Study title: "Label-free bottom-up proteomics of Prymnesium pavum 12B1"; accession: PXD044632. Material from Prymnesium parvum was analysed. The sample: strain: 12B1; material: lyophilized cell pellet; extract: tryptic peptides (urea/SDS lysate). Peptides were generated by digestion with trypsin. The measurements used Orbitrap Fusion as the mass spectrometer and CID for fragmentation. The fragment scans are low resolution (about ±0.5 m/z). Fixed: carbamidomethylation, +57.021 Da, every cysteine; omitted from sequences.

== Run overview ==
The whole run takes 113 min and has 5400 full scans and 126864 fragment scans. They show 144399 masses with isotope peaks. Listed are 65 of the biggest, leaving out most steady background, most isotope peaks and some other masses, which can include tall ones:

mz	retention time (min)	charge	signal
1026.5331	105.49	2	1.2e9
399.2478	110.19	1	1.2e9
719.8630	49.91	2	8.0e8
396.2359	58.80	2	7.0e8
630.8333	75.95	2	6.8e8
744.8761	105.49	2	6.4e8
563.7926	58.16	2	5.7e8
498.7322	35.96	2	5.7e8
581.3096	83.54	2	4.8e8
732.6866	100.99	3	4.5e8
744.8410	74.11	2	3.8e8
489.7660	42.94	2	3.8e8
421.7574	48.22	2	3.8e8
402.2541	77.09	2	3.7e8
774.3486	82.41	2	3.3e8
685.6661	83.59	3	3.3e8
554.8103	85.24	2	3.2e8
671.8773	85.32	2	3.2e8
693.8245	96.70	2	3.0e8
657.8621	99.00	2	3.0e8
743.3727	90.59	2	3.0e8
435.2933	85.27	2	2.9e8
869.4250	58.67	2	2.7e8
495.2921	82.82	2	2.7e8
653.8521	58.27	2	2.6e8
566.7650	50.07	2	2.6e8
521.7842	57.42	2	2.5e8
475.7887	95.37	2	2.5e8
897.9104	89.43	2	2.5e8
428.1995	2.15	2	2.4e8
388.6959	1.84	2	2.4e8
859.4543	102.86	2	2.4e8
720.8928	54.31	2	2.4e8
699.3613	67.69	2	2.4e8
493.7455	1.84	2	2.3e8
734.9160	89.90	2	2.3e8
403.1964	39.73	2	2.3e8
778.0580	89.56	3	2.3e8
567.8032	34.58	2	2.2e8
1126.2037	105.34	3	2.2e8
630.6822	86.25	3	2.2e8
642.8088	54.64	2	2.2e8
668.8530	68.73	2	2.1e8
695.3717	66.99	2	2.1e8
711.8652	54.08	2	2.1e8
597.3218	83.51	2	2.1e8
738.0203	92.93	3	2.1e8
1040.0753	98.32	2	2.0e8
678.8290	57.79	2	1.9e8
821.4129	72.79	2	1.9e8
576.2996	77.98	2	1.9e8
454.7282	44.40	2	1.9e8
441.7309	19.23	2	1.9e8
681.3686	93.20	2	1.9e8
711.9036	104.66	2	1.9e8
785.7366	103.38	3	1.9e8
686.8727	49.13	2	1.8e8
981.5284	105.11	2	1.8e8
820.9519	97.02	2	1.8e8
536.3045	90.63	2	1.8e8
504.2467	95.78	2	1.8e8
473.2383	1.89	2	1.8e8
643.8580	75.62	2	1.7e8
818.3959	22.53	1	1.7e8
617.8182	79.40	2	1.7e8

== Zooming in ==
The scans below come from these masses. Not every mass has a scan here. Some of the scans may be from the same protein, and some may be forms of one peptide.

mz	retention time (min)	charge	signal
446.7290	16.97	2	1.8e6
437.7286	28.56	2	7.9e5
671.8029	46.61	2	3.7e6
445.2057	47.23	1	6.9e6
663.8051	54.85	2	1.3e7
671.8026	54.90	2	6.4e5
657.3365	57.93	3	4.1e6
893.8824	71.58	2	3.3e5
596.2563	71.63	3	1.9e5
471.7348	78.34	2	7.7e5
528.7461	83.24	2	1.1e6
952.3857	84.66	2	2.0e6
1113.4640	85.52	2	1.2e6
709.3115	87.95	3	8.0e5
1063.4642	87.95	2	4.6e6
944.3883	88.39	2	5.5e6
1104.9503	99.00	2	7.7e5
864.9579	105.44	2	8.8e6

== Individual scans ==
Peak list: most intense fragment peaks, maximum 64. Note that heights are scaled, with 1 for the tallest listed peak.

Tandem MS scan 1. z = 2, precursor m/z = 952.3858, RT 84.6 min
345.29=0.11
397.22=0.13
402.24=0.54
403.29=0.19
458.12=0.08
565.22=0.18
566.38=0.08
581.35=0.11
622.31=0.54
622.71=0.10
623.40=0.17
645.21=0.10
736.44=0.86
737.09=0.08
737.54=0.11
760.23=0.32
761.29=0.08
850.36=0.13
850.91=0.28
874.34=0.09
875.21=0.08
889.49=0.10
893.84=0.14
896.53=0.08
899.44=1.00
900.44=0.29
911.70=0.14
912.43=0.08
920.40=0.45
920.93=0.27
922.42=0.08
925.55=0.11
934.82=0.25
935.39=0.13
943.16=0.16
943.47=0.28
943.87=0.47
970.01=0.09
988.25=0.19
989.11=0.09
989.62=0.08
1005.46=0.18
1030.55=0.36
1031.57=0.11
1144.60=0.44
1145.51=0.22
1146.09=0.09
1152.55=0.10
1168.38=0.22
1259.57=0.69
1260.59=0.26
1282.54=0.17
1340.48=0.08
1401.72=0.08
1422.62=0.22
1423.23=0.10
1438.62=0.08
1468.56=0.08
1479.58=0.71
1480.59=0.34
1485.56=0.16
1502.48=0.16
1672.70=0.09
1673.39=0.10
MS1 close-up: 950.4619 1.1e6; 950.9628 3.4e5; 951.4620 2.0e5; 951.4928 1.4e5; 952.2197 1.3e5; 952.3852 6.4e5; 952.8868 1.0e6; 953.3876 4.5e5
Annotation:
  345.29 y3
  402.24 y4
  565.22 y5
  622.31 y6
  736.44 y7
  899.44 y8
  1030.55 y9
  1144.60 y10
  1259.57 y11
  1422.62 y12
  1479.58 y13
  850.36 y15²⁺
  645.21 b6
  760.23 b7
  874.34 b8
  1005.46 b9
  1168.38 b10
  1282.54 b11
  1502.48 b13
  1672.70 b15
  988.25 b9-NH3
  1485.56 b13-NH3
  397.22 a4
  943.87 precursor-H2O²⁺
  403.29 y4+i
  566.38 y5+i
  761.29 b7+i
  900.44 y8+i
  989.11 b9-NH3+i
  1031.57 y9+i
  1145.51 y10+i
  1260.59 y11+i
  1480.59 y13+i
Rank 1: M[Oxidation]GGYGYDNMYNGYGLGR
Chance of being right: 99%
Protein: Uncharacterized protein (AB1Y20_014688, A0AB34IBK7)

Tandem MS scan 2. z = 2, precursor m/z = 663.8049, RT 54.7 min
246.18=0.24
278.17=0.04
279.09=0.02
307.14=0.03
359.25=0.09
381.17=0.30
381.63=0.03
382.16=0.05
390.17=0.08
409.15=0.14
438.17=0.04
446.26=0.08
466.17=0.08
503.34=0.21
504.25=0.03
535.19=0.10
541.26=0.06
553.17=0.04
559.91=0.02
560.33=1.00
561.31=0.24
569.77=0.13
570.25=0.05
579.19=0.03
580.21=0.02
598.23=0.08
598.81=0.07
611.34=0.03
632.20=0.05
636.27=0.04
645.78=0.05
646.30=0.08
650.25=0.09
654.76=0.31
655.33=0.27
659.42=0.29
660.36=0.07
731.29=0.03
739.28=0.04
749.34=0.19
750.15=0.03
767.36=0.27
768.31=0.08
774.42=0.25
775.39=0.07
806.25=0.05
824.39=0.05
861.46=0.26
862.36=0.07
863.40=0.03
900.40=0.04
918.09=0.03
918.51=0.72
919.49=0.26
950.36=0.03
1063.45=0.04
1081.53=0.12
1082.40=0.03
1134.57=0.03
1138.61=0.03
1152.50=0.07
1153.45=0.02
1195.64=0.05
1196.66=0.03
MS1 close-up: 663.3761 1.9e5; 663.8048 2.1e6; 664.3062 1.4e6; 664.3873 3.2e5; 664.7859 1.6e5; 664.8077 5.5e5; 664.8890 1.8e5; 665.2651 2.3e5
Annotation:
  359.25 y3
  446.26 y4
  503.34 y5
  560.33 y6
  659.42 y7
  774.42 y8
  861.46 y9
  918.51 y10
  1138.61 y12
  569.77 y12²⁺
  1195.64 y13
  598.23 y13²⁺
  409.15 b4
  466.17 b5
  553.17 b6
  767.36 b8
  824.39 b9
  1152.50 b13
  900.40 y10-H2O
  535.19 b6-H2O
  650.25 b7-H2O
  749.34 b8-H2O
  806.25 b9-H2O
  950.36 b11-H2O
  1134.57 b13-H2O
  381.17 a4
  438.17 a5
  739.28 a8
  246.18 y2 or b3
  1081.53 y11 or b12
  654.76 precursor-H2O²⁺
  504.25 y5+i
  561.31 y6+i
  660.36 y7+i
  750.15 b8-H2O+i
  768.31 b8+i
  775.39 y8+i
  862.36 y9+i
  919.49 y10+i
  1153.45 b13+i
  1196.66 y13+i
Rank 1: MGGYGSDVGGSIAR
Chance of being right: 99%
Protein: Uncharacterized protein (AB1Y20_014688, A0AB34IBK7)

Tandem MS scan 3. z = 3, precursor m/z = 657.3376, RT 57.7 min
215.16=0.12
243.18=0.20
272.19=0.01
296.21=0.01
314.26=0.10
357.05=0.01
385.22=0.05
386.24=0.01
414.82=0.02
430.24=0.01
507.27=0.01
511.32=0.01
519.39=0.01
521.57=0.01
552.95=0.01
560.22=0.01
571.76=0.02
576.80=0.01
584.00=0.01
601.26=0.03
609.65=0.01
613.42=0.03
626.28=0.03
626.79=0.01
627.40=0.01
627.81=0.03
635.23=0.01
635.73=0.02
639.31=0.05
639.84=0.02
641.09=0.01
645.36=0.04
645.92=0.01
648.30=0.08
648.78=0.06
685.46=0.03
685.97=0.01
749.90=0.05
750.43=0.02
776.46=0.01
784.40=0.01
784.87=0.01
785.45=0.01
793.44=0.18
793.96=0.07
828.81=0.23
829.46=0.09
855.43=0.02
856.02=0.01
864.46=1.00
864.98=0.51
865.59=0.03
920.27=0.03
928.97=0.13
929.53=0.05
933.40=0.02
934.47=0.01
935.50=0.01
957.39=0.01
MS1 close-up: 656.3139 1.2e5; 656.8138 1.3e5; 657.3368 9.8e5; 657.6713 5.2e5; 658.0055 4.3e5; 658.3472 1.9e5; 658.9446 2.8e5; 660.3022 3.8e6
Annotation:
  645.36 y5
  829.46 y7
  243.18 b4²⁺
  685.46 a6
Rank 1: FVTHIDDGAIAALTAYYK with an M+1 precursor
Chance of being right: 35%
Protein: Methyltransferase type 11 domain-containing protein (AB1Y20_018086, A0AB34JNU3), if the peptide is right

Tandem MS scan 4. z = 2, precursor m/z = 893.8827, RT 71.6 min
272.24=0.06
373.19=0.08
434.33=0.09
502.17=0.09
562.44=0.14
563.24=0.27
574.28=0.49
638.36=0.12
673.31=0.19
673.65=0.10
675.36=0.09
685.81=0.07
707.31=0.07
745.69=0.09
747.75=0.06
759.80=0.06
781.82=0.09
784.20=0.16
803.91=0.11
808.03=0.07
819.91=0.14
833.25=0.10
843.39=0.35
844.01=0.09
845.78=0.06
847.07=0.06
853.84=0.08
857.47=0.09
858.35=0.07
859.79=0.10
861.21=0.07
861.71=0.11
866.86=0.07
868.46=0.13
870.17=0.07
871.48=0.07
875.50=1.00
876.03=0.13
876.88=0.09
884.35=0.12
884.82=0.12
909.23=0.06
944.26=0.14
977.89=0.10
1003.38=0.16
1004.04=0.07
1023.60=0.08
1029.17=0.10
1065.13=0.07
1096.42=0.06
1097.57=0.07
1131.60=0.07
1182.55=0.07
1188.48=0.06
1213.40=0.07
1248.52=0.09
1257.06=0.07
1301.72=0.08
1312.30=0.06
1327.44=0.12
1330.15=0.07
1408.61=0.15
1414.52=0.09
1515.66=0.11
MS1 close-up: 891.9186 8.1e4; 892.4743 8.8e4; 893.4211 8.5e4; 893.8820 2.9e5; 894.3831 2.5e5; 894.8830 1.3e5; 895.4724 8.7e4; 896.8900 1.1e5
Annotation:
  272.24 y2
  373.19 y3
  574.28 y5
  673.31 y6
  843.39 y8
  1003.38 y9
  502.17 y9²⁺
  1248.52 y11
  1408.61 y12
  784.20 b6
  944.26 b7
  1213.40 b10
  1327.44 b11
  1414.52 b12
  1515.66 b13
  759.80 y13-H2O²⁺
  1096.42 b9-H2O
  884.82 precursor-H2O²⁺
Rank 1: SYQCNMCGLVNSTPR
Chance of being right: 99%
Protein: Protein transport protein SEC24 (AB1Y20_013428, A0AB34IH90)

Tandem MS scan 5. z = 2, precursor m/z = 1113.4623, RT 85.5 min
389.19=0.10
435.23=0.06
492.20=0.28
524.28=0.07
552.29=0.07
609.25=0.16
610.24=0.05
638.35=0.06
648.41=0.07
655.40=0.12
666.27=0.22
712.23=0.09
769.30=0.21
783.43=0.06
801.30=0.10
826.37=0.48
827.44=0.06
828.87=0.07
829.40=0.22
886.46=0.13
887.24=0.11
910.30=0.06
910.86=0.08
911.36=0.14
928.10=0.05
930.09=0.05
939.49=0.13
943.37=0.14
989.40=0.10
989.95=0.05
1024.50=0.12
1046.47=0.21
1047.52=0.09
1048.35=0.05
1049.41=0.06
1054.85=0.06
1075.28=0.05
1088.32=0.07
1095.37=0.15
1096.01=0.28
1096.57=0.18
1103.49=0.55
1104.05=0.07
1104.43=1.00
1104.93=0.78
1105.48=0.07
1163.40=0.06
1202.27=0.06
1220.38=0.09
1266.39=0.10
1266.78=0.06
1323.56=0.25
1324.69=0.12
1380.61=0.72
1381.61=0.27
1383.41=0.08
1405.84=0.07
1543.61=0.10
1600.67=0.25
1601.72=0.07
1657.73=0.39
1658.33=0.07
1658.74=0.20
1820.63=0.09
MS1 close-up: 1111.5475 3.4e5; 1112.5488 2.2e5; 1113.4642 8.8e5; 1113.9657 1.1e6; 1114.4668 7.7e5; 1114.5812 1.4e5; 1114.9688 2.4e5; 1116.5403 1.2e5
Annotation:
  435.23 y3
  492.20 y4
  655.40 y5
  712.23 y6
  769.30 y7
  826.37 y8
  989.40 y9
  1046.47 y10
  1103.49 y11
  1266.39 y12
  1323.56 y13
  1380.61 y14
  1543.61 y15
  1600.67 y16
  801.30 y16²⁺
  1657.73 y17
  1820.63 y18
  911.36 y18²⁺
  939.49 y19²⁺
  1049.41 y21²⁺
  638.35 y5-NH3
  389.19 b4-NH3
  609.25 b6-NH3
  666.27 b7-NH3
  886.46 b9-NH3
  943.37 b10-NH3
  1163.40 b12-NH3
  1220.38 b13-NH3
  829.40 b8-NH3 or y17²⁺
  1104.43 precursor-H2O²⁺
  610.24 b6-NH3+i
  827.44 y8+i
  1047.52 y10+i
  1324.69 y13+i
  1381.61 y14+i
  1601.72 y16+i
Rank 1: QGYGYGGYGGYGGYGGGYGPYR
Chance of being right: 99%
Protein: Uncharacterized protein (AB1Y20_014688, A0AB34IBK7)

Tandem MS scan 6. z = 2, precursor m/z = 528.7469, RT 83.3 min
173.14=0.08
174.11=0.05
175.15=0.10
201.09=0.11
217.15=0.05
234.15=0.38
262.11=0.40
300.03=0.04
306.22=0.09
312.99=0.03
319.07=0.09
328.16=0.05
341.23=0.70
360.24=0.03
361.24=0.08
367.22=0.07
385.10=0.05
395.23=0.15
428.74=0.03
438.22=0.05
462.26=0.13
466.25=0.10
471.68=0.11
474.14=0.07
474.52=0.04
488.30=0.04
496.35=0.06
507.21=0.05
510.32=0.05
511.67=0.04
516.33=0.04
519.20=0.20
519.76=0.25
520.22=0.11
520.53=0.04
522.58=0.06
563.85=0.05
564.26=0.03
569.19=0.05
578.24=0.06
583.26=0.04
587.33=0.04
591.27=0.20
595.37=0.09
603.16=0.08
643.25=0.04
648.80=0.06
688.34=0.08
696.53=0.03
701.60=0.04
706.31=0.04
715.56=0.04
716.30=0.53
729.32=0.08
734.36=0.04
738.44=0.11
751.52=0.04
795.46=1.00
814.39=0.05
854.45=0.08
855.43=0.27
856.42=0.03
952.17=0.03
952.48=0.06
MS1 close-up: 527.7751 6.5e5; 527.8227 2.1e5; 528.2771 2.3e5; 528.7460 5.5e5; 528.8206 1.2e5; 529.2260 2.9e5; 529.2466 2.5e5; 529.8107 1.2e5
Annotation:
  175.15 y1
  306.22 y2
  462.26 y4
  591.27 y5
  738.44 y6
  795.46 y7
  471.68 y8²⁺
  262.11 b2
  319.07 b3
  466.25 b4
  595.37 b5
  751.52 b7
  578.24 b5-NH3
  734.36 b7-NH3
  234.15 a2
  438.22 a4
  854.45 a8
  519.76 precursor-H2O²⁺
Rank 1: NFGFEGVMR
Chance of being right: 99%
Protein: Protein transport protein SEC24 (AB1Y20_013428, A0AB34IH90)

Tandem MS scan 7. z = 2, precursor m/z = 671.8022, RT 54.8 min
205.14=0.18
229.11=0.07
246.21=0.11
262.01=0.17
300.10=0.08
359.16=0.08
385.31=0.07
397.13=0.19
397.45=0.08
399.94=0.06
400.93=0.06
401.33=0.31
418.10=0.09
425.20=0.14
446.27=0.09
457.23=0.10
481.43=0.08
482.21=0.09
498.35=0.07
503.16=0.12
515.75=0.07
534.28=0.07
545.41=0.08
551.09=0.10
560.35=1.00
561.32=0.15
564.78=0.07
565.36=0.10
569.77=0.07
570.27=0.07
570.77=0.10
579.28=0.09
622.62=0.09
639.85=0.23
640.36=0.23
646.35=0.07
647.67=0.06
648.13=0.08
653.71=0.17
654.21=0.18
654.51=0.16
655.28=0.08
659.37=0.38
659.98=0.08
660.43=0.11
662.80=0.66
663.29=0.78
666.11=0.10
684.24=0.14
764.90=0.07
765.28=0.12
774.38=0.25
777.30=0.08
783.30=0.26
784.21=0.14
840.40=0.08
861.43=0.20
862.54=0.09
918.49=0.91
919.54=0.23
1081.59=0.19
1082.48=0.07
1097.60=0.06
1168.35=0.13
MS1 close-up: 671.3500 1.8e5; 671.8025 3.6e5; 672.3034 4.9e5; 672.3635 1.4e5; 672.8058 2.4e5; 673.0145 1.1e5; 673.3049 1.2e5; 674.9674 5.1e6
Compared with scan 2, the neutral mass is about 15.99 Da heavier. The peaks in common include that scan's y4, y5, y6, y7, y8, y9, y10 and y12²⁺. Moved by the same mass: that scan's b4 to 425.20, b5 to 482.21, b8 to 783.30, b9 to 840.40.
Annotation:
  246.21 y2
  359.16 y3
  446.27 y4
  503.16 y5
  560.35 y6
  659.37 y7
  774.38 y8
  861.43 y9
  918.49 y10
  1081.59 y11
  569.77 y12²⁺
  205.14 b2
  262.01 b3
  425.20 b4
  482.21 b5
  684.24 b7
  783.30 b8
  840.40 b9
  1097.60 b12
  229.11 y2-NH3
  765.28 b8-H2O
  397.13 a4
  663.29 precursor-H2O²⁺
  561.32 y6+i
  784.21 b8+i
  862.54 y9+i
  919.54 y10+i
  1082.48 y11+i
Rank 1: M[Oxidation]GGYGSDVGGSIAR
Chance of being right: 99%
Protein: Uncharacterized protein (AB1Y20_014688, A0AB34IBK7)

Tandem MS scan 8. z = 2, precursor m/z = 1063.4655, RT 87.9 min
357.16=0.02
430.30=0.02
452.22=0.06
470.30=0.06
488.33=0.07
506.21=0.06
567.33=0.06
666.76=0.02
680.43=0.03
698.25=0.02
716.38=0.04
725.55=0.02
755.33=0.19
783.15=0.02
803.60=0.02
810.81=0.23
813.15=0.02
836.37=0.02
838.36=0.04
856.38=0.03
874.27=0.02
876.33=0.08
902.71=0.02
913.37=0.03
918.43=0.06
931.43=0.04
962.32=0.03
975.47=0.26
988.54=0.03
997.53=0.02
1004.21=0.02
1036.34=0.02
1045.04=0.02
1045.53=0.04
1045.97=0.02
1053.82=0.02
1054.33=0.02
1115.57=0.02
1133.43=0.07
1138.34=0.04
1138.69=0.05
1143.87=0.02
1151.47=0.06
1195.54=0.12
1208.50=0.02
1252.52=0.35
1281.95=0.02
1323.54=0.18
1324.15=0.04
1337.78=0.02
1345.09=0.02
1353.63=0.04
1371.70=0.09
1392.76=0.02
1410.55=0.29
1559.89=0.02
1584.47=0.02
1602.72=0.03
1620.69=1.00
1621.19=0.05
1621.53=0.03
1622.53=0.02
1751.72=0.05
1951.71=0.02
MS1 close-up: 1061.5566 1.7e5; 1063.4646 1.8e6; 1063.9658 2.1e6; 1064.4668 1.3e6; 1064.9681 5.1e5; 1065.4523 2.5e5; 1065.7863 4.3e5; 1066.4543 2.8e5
Annotation:
  452.22 y3
  567.33 y4
  698.25 y5
  755.33 y6
  918.43 y7
  975.47 y8
  1138.34 y9
  1195.54 y10
  1252.52 y11
  1323.54 y12
  1410.55 y13
  1620.69 y15
  810.81 y15²⁺
  1751.72 y16
  876.33 y16²⁺
  506.21 b5
  716.38 b7
  931.43 b10
  988.54 b11
  1151.47 b12
  1208.50 b13
  1371.70 b14
  1951.71 b19
  680.43 y5-H2O
  1602.72 y15-H2O
  357.16 b4-H2O
  488.33 b5-H2O
  856.38 b9-H2O
  913.37 b10-H2O
  1133.43 b12-H2O
  1353.63 b14-H2O
Rank 1: TTTAMPLSAGGYGYGMDNYR
Chance of being right: 99%
Protein: Uncharacterized protein (AB1Y20_014688, A0AB34IBK7)

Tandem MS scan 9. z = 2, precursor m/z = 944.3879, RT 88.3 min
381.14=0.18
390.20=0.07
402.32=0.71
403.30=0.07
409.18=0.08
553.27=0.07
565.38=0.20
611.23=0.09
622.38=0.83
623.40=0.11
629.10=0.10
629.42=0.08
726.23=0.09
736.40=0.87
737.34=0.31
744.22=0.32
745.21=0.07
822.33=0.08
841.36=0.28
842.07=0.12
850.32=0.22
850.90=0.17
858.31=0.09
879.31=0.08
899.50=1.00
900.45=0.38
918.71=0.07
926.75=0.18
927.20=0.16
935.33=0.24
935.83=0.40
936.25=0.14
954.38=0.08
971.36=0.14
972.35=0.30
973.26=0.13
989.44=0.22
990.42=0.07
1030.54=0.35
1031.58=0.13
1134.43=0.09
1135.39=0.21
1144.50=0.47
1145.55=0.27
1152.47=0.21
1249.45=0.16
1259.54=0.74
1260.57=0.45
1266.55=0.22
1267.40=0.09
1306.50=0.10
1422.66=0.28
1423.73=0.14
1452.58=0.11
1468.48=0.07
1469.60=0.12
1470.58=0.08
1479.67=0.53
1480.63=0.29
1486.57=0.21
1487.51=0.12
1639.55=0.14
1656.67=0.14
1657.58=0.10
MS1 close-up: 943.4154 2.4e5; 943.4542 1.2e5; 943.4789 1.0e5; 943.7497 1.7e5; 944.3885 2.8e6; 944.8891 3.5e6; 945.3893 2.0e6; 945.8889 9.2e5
Compared with scan 1, this peptide measures about 16.00 Da lighter. Recurring here: that scan's y7, y8, y9, y10, y11, y12, y13 and y15²⁺. Moved by the same mass: that scan's b6 to 629.42, b7 to 744.22, b8 to 858.31, b9 to 989.44, b10 to 1152.47.
Annotation:
  402.32 y4
  565.38 y5
  622.38 y6
  736.40 y7
  899.50 y8
  1030.54 y9
  1144.50 y10
  1259.54 y11
  1422.66 y12
  1479.67 y13
  822.33 y14²⁺
  850.32 y15²⁺
  879.31 y16²⁺
  409.18 b4
  629.42 b6
  744.22 b7
  858.31 b8
  989.44 b9
  1152.47 b10
  1266.55 b11
  1486.57 b13
  1656.67 b15
  611.23 b6-H2O
  726.23 b7-H2O
  841.36 b8-NH3
  971.36 b9-H2O
  972.35 b9-NH3
  1134.43 b10-H2O
  1135.39 b10-NH3
  1249.45 b11-NH3
  1306.50 b12-NH3
  1468.48 b13-H2O
  1469.60 b13-NH3
  381.14 a4
  935.83 precursor-H2O²⁺
  403.30 y4+i
  623.40 y6+i
  737.34 y7+i
  745.21 b7+i
  900.45 y8+i
  973.26 b9-NH3+i
  990.42 b9+i
  1031.58 y9+i
  1145.55 y10+i
  1260.57 y11+i
  1267.40 b11+i
  1423.73 y12+i
  1470.58 b13-NH3+i
  1480.63 y13+i
  1487.51 b13+i
  1657.58 b15+i
Rank 1: MGGYGYDNMYNGYGLGR
Chance of being right: 99%
Protein: Uncharacterized protein (AB1Y20_014688, A0AB34IBK7)

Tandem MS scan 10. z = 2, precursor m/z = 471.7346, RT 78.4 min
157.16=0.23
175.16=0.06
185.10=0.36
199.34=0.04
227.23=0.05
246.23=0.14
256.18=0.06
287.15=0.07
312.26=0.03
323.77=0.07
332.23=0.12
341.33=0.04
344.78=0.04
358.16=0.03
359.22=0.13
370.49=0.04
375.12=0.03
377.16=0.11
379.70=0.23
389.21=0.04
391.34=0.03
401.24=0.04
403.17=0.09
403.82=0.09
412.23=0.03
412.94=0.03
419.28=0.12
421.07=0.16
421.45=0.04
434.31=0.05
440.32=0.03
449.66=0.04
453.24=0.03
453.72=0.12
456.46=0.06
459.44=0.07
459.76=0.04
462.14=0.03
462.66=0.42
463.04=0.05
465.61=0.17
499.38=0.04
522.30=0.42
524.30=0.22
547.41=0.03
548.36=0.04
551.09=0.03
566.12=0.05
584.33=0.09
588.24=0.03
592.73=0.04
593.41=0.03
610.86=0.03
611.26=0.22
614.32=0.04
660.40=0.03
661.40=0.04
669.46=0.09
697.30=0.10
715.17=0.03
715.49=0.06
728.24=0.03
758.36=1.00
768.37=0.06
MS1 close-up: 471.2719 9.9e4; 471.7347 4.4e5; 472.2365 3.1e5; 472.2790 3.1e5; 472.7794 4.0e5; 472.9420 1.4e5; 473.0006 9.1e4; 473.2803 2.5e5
Annotation:
  175.16 y1
  377.16 y3
  524.30 y4
  611.26 y5
  758.36 y6
  379.70 y6²⁺
  185.10 b2
  332.23 b3
  419.28 b4
  768.37 b7
  359.22 y3-H2O
  401.24 b4-H2O
  548.36 b5-H2O
  157.16 a2 or y1-H2O
  462.66 precursor-H2O²⁺
Rank 1: AIFSFSDR
Chance of being right: 99%
Protein: Methyltransferase type 11 domain-containing protein (AB1Y20_018086, A0AB34JNU3)

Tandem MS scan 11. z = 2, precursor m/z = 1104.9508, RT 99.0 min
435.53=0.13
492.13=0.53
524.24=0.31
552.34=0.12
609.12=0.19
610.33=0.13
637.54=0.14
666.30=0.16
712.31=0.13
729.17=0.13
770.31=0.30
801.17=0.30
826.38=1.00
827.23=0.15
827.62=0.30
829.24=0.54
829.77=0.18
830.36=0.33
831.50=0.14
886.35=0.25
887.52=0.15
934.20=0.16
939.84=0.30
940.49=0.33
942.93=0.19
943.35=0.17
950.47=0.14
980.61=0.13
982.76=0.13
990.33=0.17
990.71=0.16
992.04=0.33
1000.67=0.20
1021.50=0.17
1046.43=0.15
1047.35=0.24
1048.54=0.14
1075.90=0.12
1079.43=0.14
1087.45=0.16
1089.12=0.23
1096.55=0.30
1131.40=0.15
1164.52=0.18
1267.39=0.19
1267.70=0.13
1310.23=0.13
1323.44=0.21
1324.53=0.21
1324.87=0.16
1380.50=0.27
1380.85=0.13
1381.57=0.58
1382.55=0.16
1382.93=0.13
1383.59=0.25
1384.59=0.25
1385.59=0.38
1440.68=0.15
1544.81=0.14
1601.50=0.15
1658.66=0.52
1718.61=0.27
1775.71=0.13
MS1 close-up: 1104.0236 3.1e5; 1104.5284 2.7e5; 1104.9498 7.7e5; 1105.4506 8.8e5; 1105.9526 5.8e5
Compared with scan 5, this peptide measures about 17.02 Da lighter. Shared peaks include scan 5's y4, y6, y8, y10, y13, y14 and y19²⁺.
Annotation:
  492.13 y4
  712.31 y6
  826.38 y8
  1046.43 y10
  1323.44 y13
  1380.50 y14
  939.84 y19²⁺
  609.12 b6
  666.30 b7
  829.24 b8
  886.35 b9
  943.35 b10
  1383.59 b14
  1440.68 b15
  524.24 a5
  552.34 b5 or y11²⁺
  801.17 y16²⁺ or a8
  827.23 y8+i
  887.52 b9+i
  1324.53 y13+i
  1384.59 b14+i
Rank 1: [Gln->pyro-Glu]-QGYGYGGYGGYGGYGGGYGPYR
Chance of being right: 99%
Protein: Uncharacterized protein (AB1Y20_014688, A0AB34IBK7)

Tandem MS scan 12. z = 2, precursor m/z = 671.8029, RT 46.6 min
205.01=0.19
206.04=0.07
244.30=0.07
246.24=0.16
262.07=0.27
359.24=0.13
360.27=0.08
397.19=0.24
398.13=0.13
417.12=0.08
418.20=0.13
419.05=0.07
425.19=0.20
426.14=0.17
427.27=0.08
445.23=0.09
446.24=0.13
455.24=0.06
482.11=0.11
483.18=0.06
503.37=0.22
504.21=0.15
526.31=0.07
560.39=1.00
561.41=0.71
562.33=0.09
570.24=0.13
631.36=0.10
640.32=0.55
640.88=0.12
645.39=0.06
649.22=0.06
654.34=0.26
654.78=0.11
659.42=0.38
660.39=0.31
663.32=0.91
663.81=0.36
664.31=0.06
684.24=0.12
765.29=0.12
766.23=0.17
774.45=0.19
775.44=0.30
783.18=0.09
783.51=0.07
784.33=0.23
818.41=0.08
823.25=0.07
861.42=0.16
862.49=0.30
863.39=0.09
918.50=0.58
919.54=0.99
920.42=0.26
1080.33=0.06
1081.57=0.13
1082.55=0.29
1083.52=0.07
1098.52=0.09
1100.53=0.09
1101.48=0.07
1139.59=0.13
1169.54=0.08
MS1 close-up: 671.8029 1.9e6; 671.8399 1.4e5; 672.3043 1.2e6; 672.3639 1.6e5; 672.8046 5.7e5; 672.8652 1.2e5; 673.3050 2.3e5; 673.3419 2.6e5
Same precursor as scan 7, but 8 min earlier. The peaks in common include that scan's y4, y5, y6, y7, y8, y9, y10 and y11.
Annotation:
  246.24 y2
  359.24 y3
  446.24 y4
  503.37 y5
  560.39 y6
  659.42 y7
  774.45 y8
  861.42 y9
  918.50 y10
  1081.57 y11
  205.01 b2
  262.07 b3
  425.19 b4
  482.11 b5
  684.24 b7
  783.51 b8
  765.29 b8-H2O
  397.19 a4
Rank 1: M[Oxidation]GGYGSDVGGSIAR
Chance of being right: 99%
Protein: Uncharacterized protein (AB1Y20_014688, A0AB34IBK7)

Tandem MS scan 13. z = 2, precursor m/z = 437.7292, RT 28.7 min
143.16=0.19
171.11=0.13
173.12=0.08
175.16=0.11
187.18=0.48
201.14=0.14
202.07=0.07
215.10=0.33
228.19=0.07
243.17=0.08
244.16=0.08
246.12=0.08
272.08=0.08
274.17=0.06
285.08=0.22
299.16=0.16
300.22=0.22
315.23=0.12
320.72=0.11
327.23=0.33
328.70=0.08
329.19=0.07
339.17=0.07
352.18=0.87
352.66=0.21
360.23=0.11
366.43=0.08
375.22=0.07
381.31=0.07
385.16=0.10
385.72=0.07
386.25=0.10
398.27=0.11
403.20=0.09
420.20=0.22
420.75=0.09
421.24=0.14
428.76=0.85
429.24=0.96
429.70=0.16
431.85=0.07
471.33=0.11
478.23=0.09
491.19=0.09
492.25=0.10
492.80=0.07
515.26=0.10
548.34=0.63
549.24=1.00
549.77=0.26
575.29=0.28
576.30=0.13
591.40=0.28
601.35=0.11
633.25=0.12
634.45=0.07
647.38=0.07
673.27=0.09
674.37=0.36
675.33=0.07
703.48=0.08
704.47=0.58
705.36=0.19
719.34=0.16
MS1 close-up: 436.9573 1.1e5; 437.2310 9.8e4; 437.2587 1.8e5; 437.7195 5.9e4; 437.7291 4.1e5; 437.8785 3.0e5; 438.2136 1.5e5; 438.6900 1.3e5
Annotation:
  175.16 y1
  360.23 y3
  491.19 y4
  548.34 y5
  647.38 y6
  704.47 y7
  171.11 b2
  327.23 b4
  515.26 b6
  143.16 a2
  428.76 precursor-H2O²⁺
  705.36 y7+i
Rank 1: AVGVGMNAR
Chance of being right: 99%
Protein: Methyltransferase type 11 domain-containing protein (AB1Y20_018086, A0AB34JNU3)

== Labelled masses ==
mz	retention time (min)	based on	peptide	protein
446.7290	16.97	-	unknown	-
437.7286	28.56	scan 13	AVGVGMNAR	Methyltransferase type 11 domain-containing protein (A0AB34JNU3)
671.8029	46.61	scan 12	M[Oxidation]GGYGSDVGGSIAR	Uncharacterized protein (A0AB34IBK7)
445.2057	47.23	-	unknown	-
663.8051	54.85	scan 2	MGGYGSDVGGSIAR	Uncharacterized protein (A0AB34IBK7)
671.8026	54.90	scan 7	M[Oxidation]GGYGSDVGGSIAR	Uncharacterized protein (A0AB34IBK7)
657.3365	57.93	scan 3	FVTHIDDGAIAALTAYYK with an M+1 precursor (only a guess)	Methyltransferase type 11 domain-containing protein (A0AB34JNU3), if the peptide is right
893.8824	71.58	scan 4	SYQCNMCGLVNSTPR	Protein transport protein SEC24 (A0AB34IH90)
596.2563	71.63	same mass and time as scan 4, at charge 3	SYQCNMCGLVNSTPR	Protein transport protein SEC24 (A0AB34IH90)
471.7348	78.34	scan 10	AIFSFSDR	Methyltransferase type 11 domain-containing protein (A0AB34JNU3)
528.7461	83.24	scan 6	NFGFEGVMR	Protein transport protein SEC24 (A0AB34IH90)
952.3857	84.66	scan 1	M[Oxidation]GGYGYDNMYNGYGLGR	Uncharacterized protein (A0AB34IBK7)
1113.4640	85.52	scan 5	QGYGYGGYGGYGGYGGGYGPYR	Uncharacterized protein (A0AB34IBK7)
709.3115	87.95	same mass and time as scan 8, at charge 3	TTTAMPLSAGGYGYGMDNYR	Uncharacterized protein (A0AB34IBK7)
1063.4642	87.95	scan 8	TTTAMPLSAGGYGYGMDNYR	Uncharacterized protein (A0AB34IBK7)
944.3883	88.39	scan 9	MGGYGYDNMYNGYGLGR	Uncharacterized protein (A0AB34IBK7)
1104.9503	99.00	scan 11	[Gln->pyro-Glu]-QGYGYGGYGGYGGYGGGYGPYR	Uncharacterized protein (A0AB34IBK7)
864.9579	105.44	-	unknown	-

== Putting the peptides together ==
- Scans 1, 2, 5, 7, 8, 9, 11 and 12: 4 peptides of Uncharacterized protein (AB1Y20_014688, A0AB34IBK7). These scans cover residues 55-71, 159-180 and 187-220 of its 371 residues.
- Scans 4 and 6: 2 peptides of Protein transport protein SEC24 (AB1Y20_013428, A0AB34IH90). These scans cover residues 445-459 and 739-747 of its 1097 residues.
- Scans 10 and 13: 2 peptides of Methyltransferase type 11 domain-containing protein (AB1Y20_018086, A0AB34JNU3). These scans cover residues 117-125 and 186-193 of its 280 residues. Scan 3 may belong here too.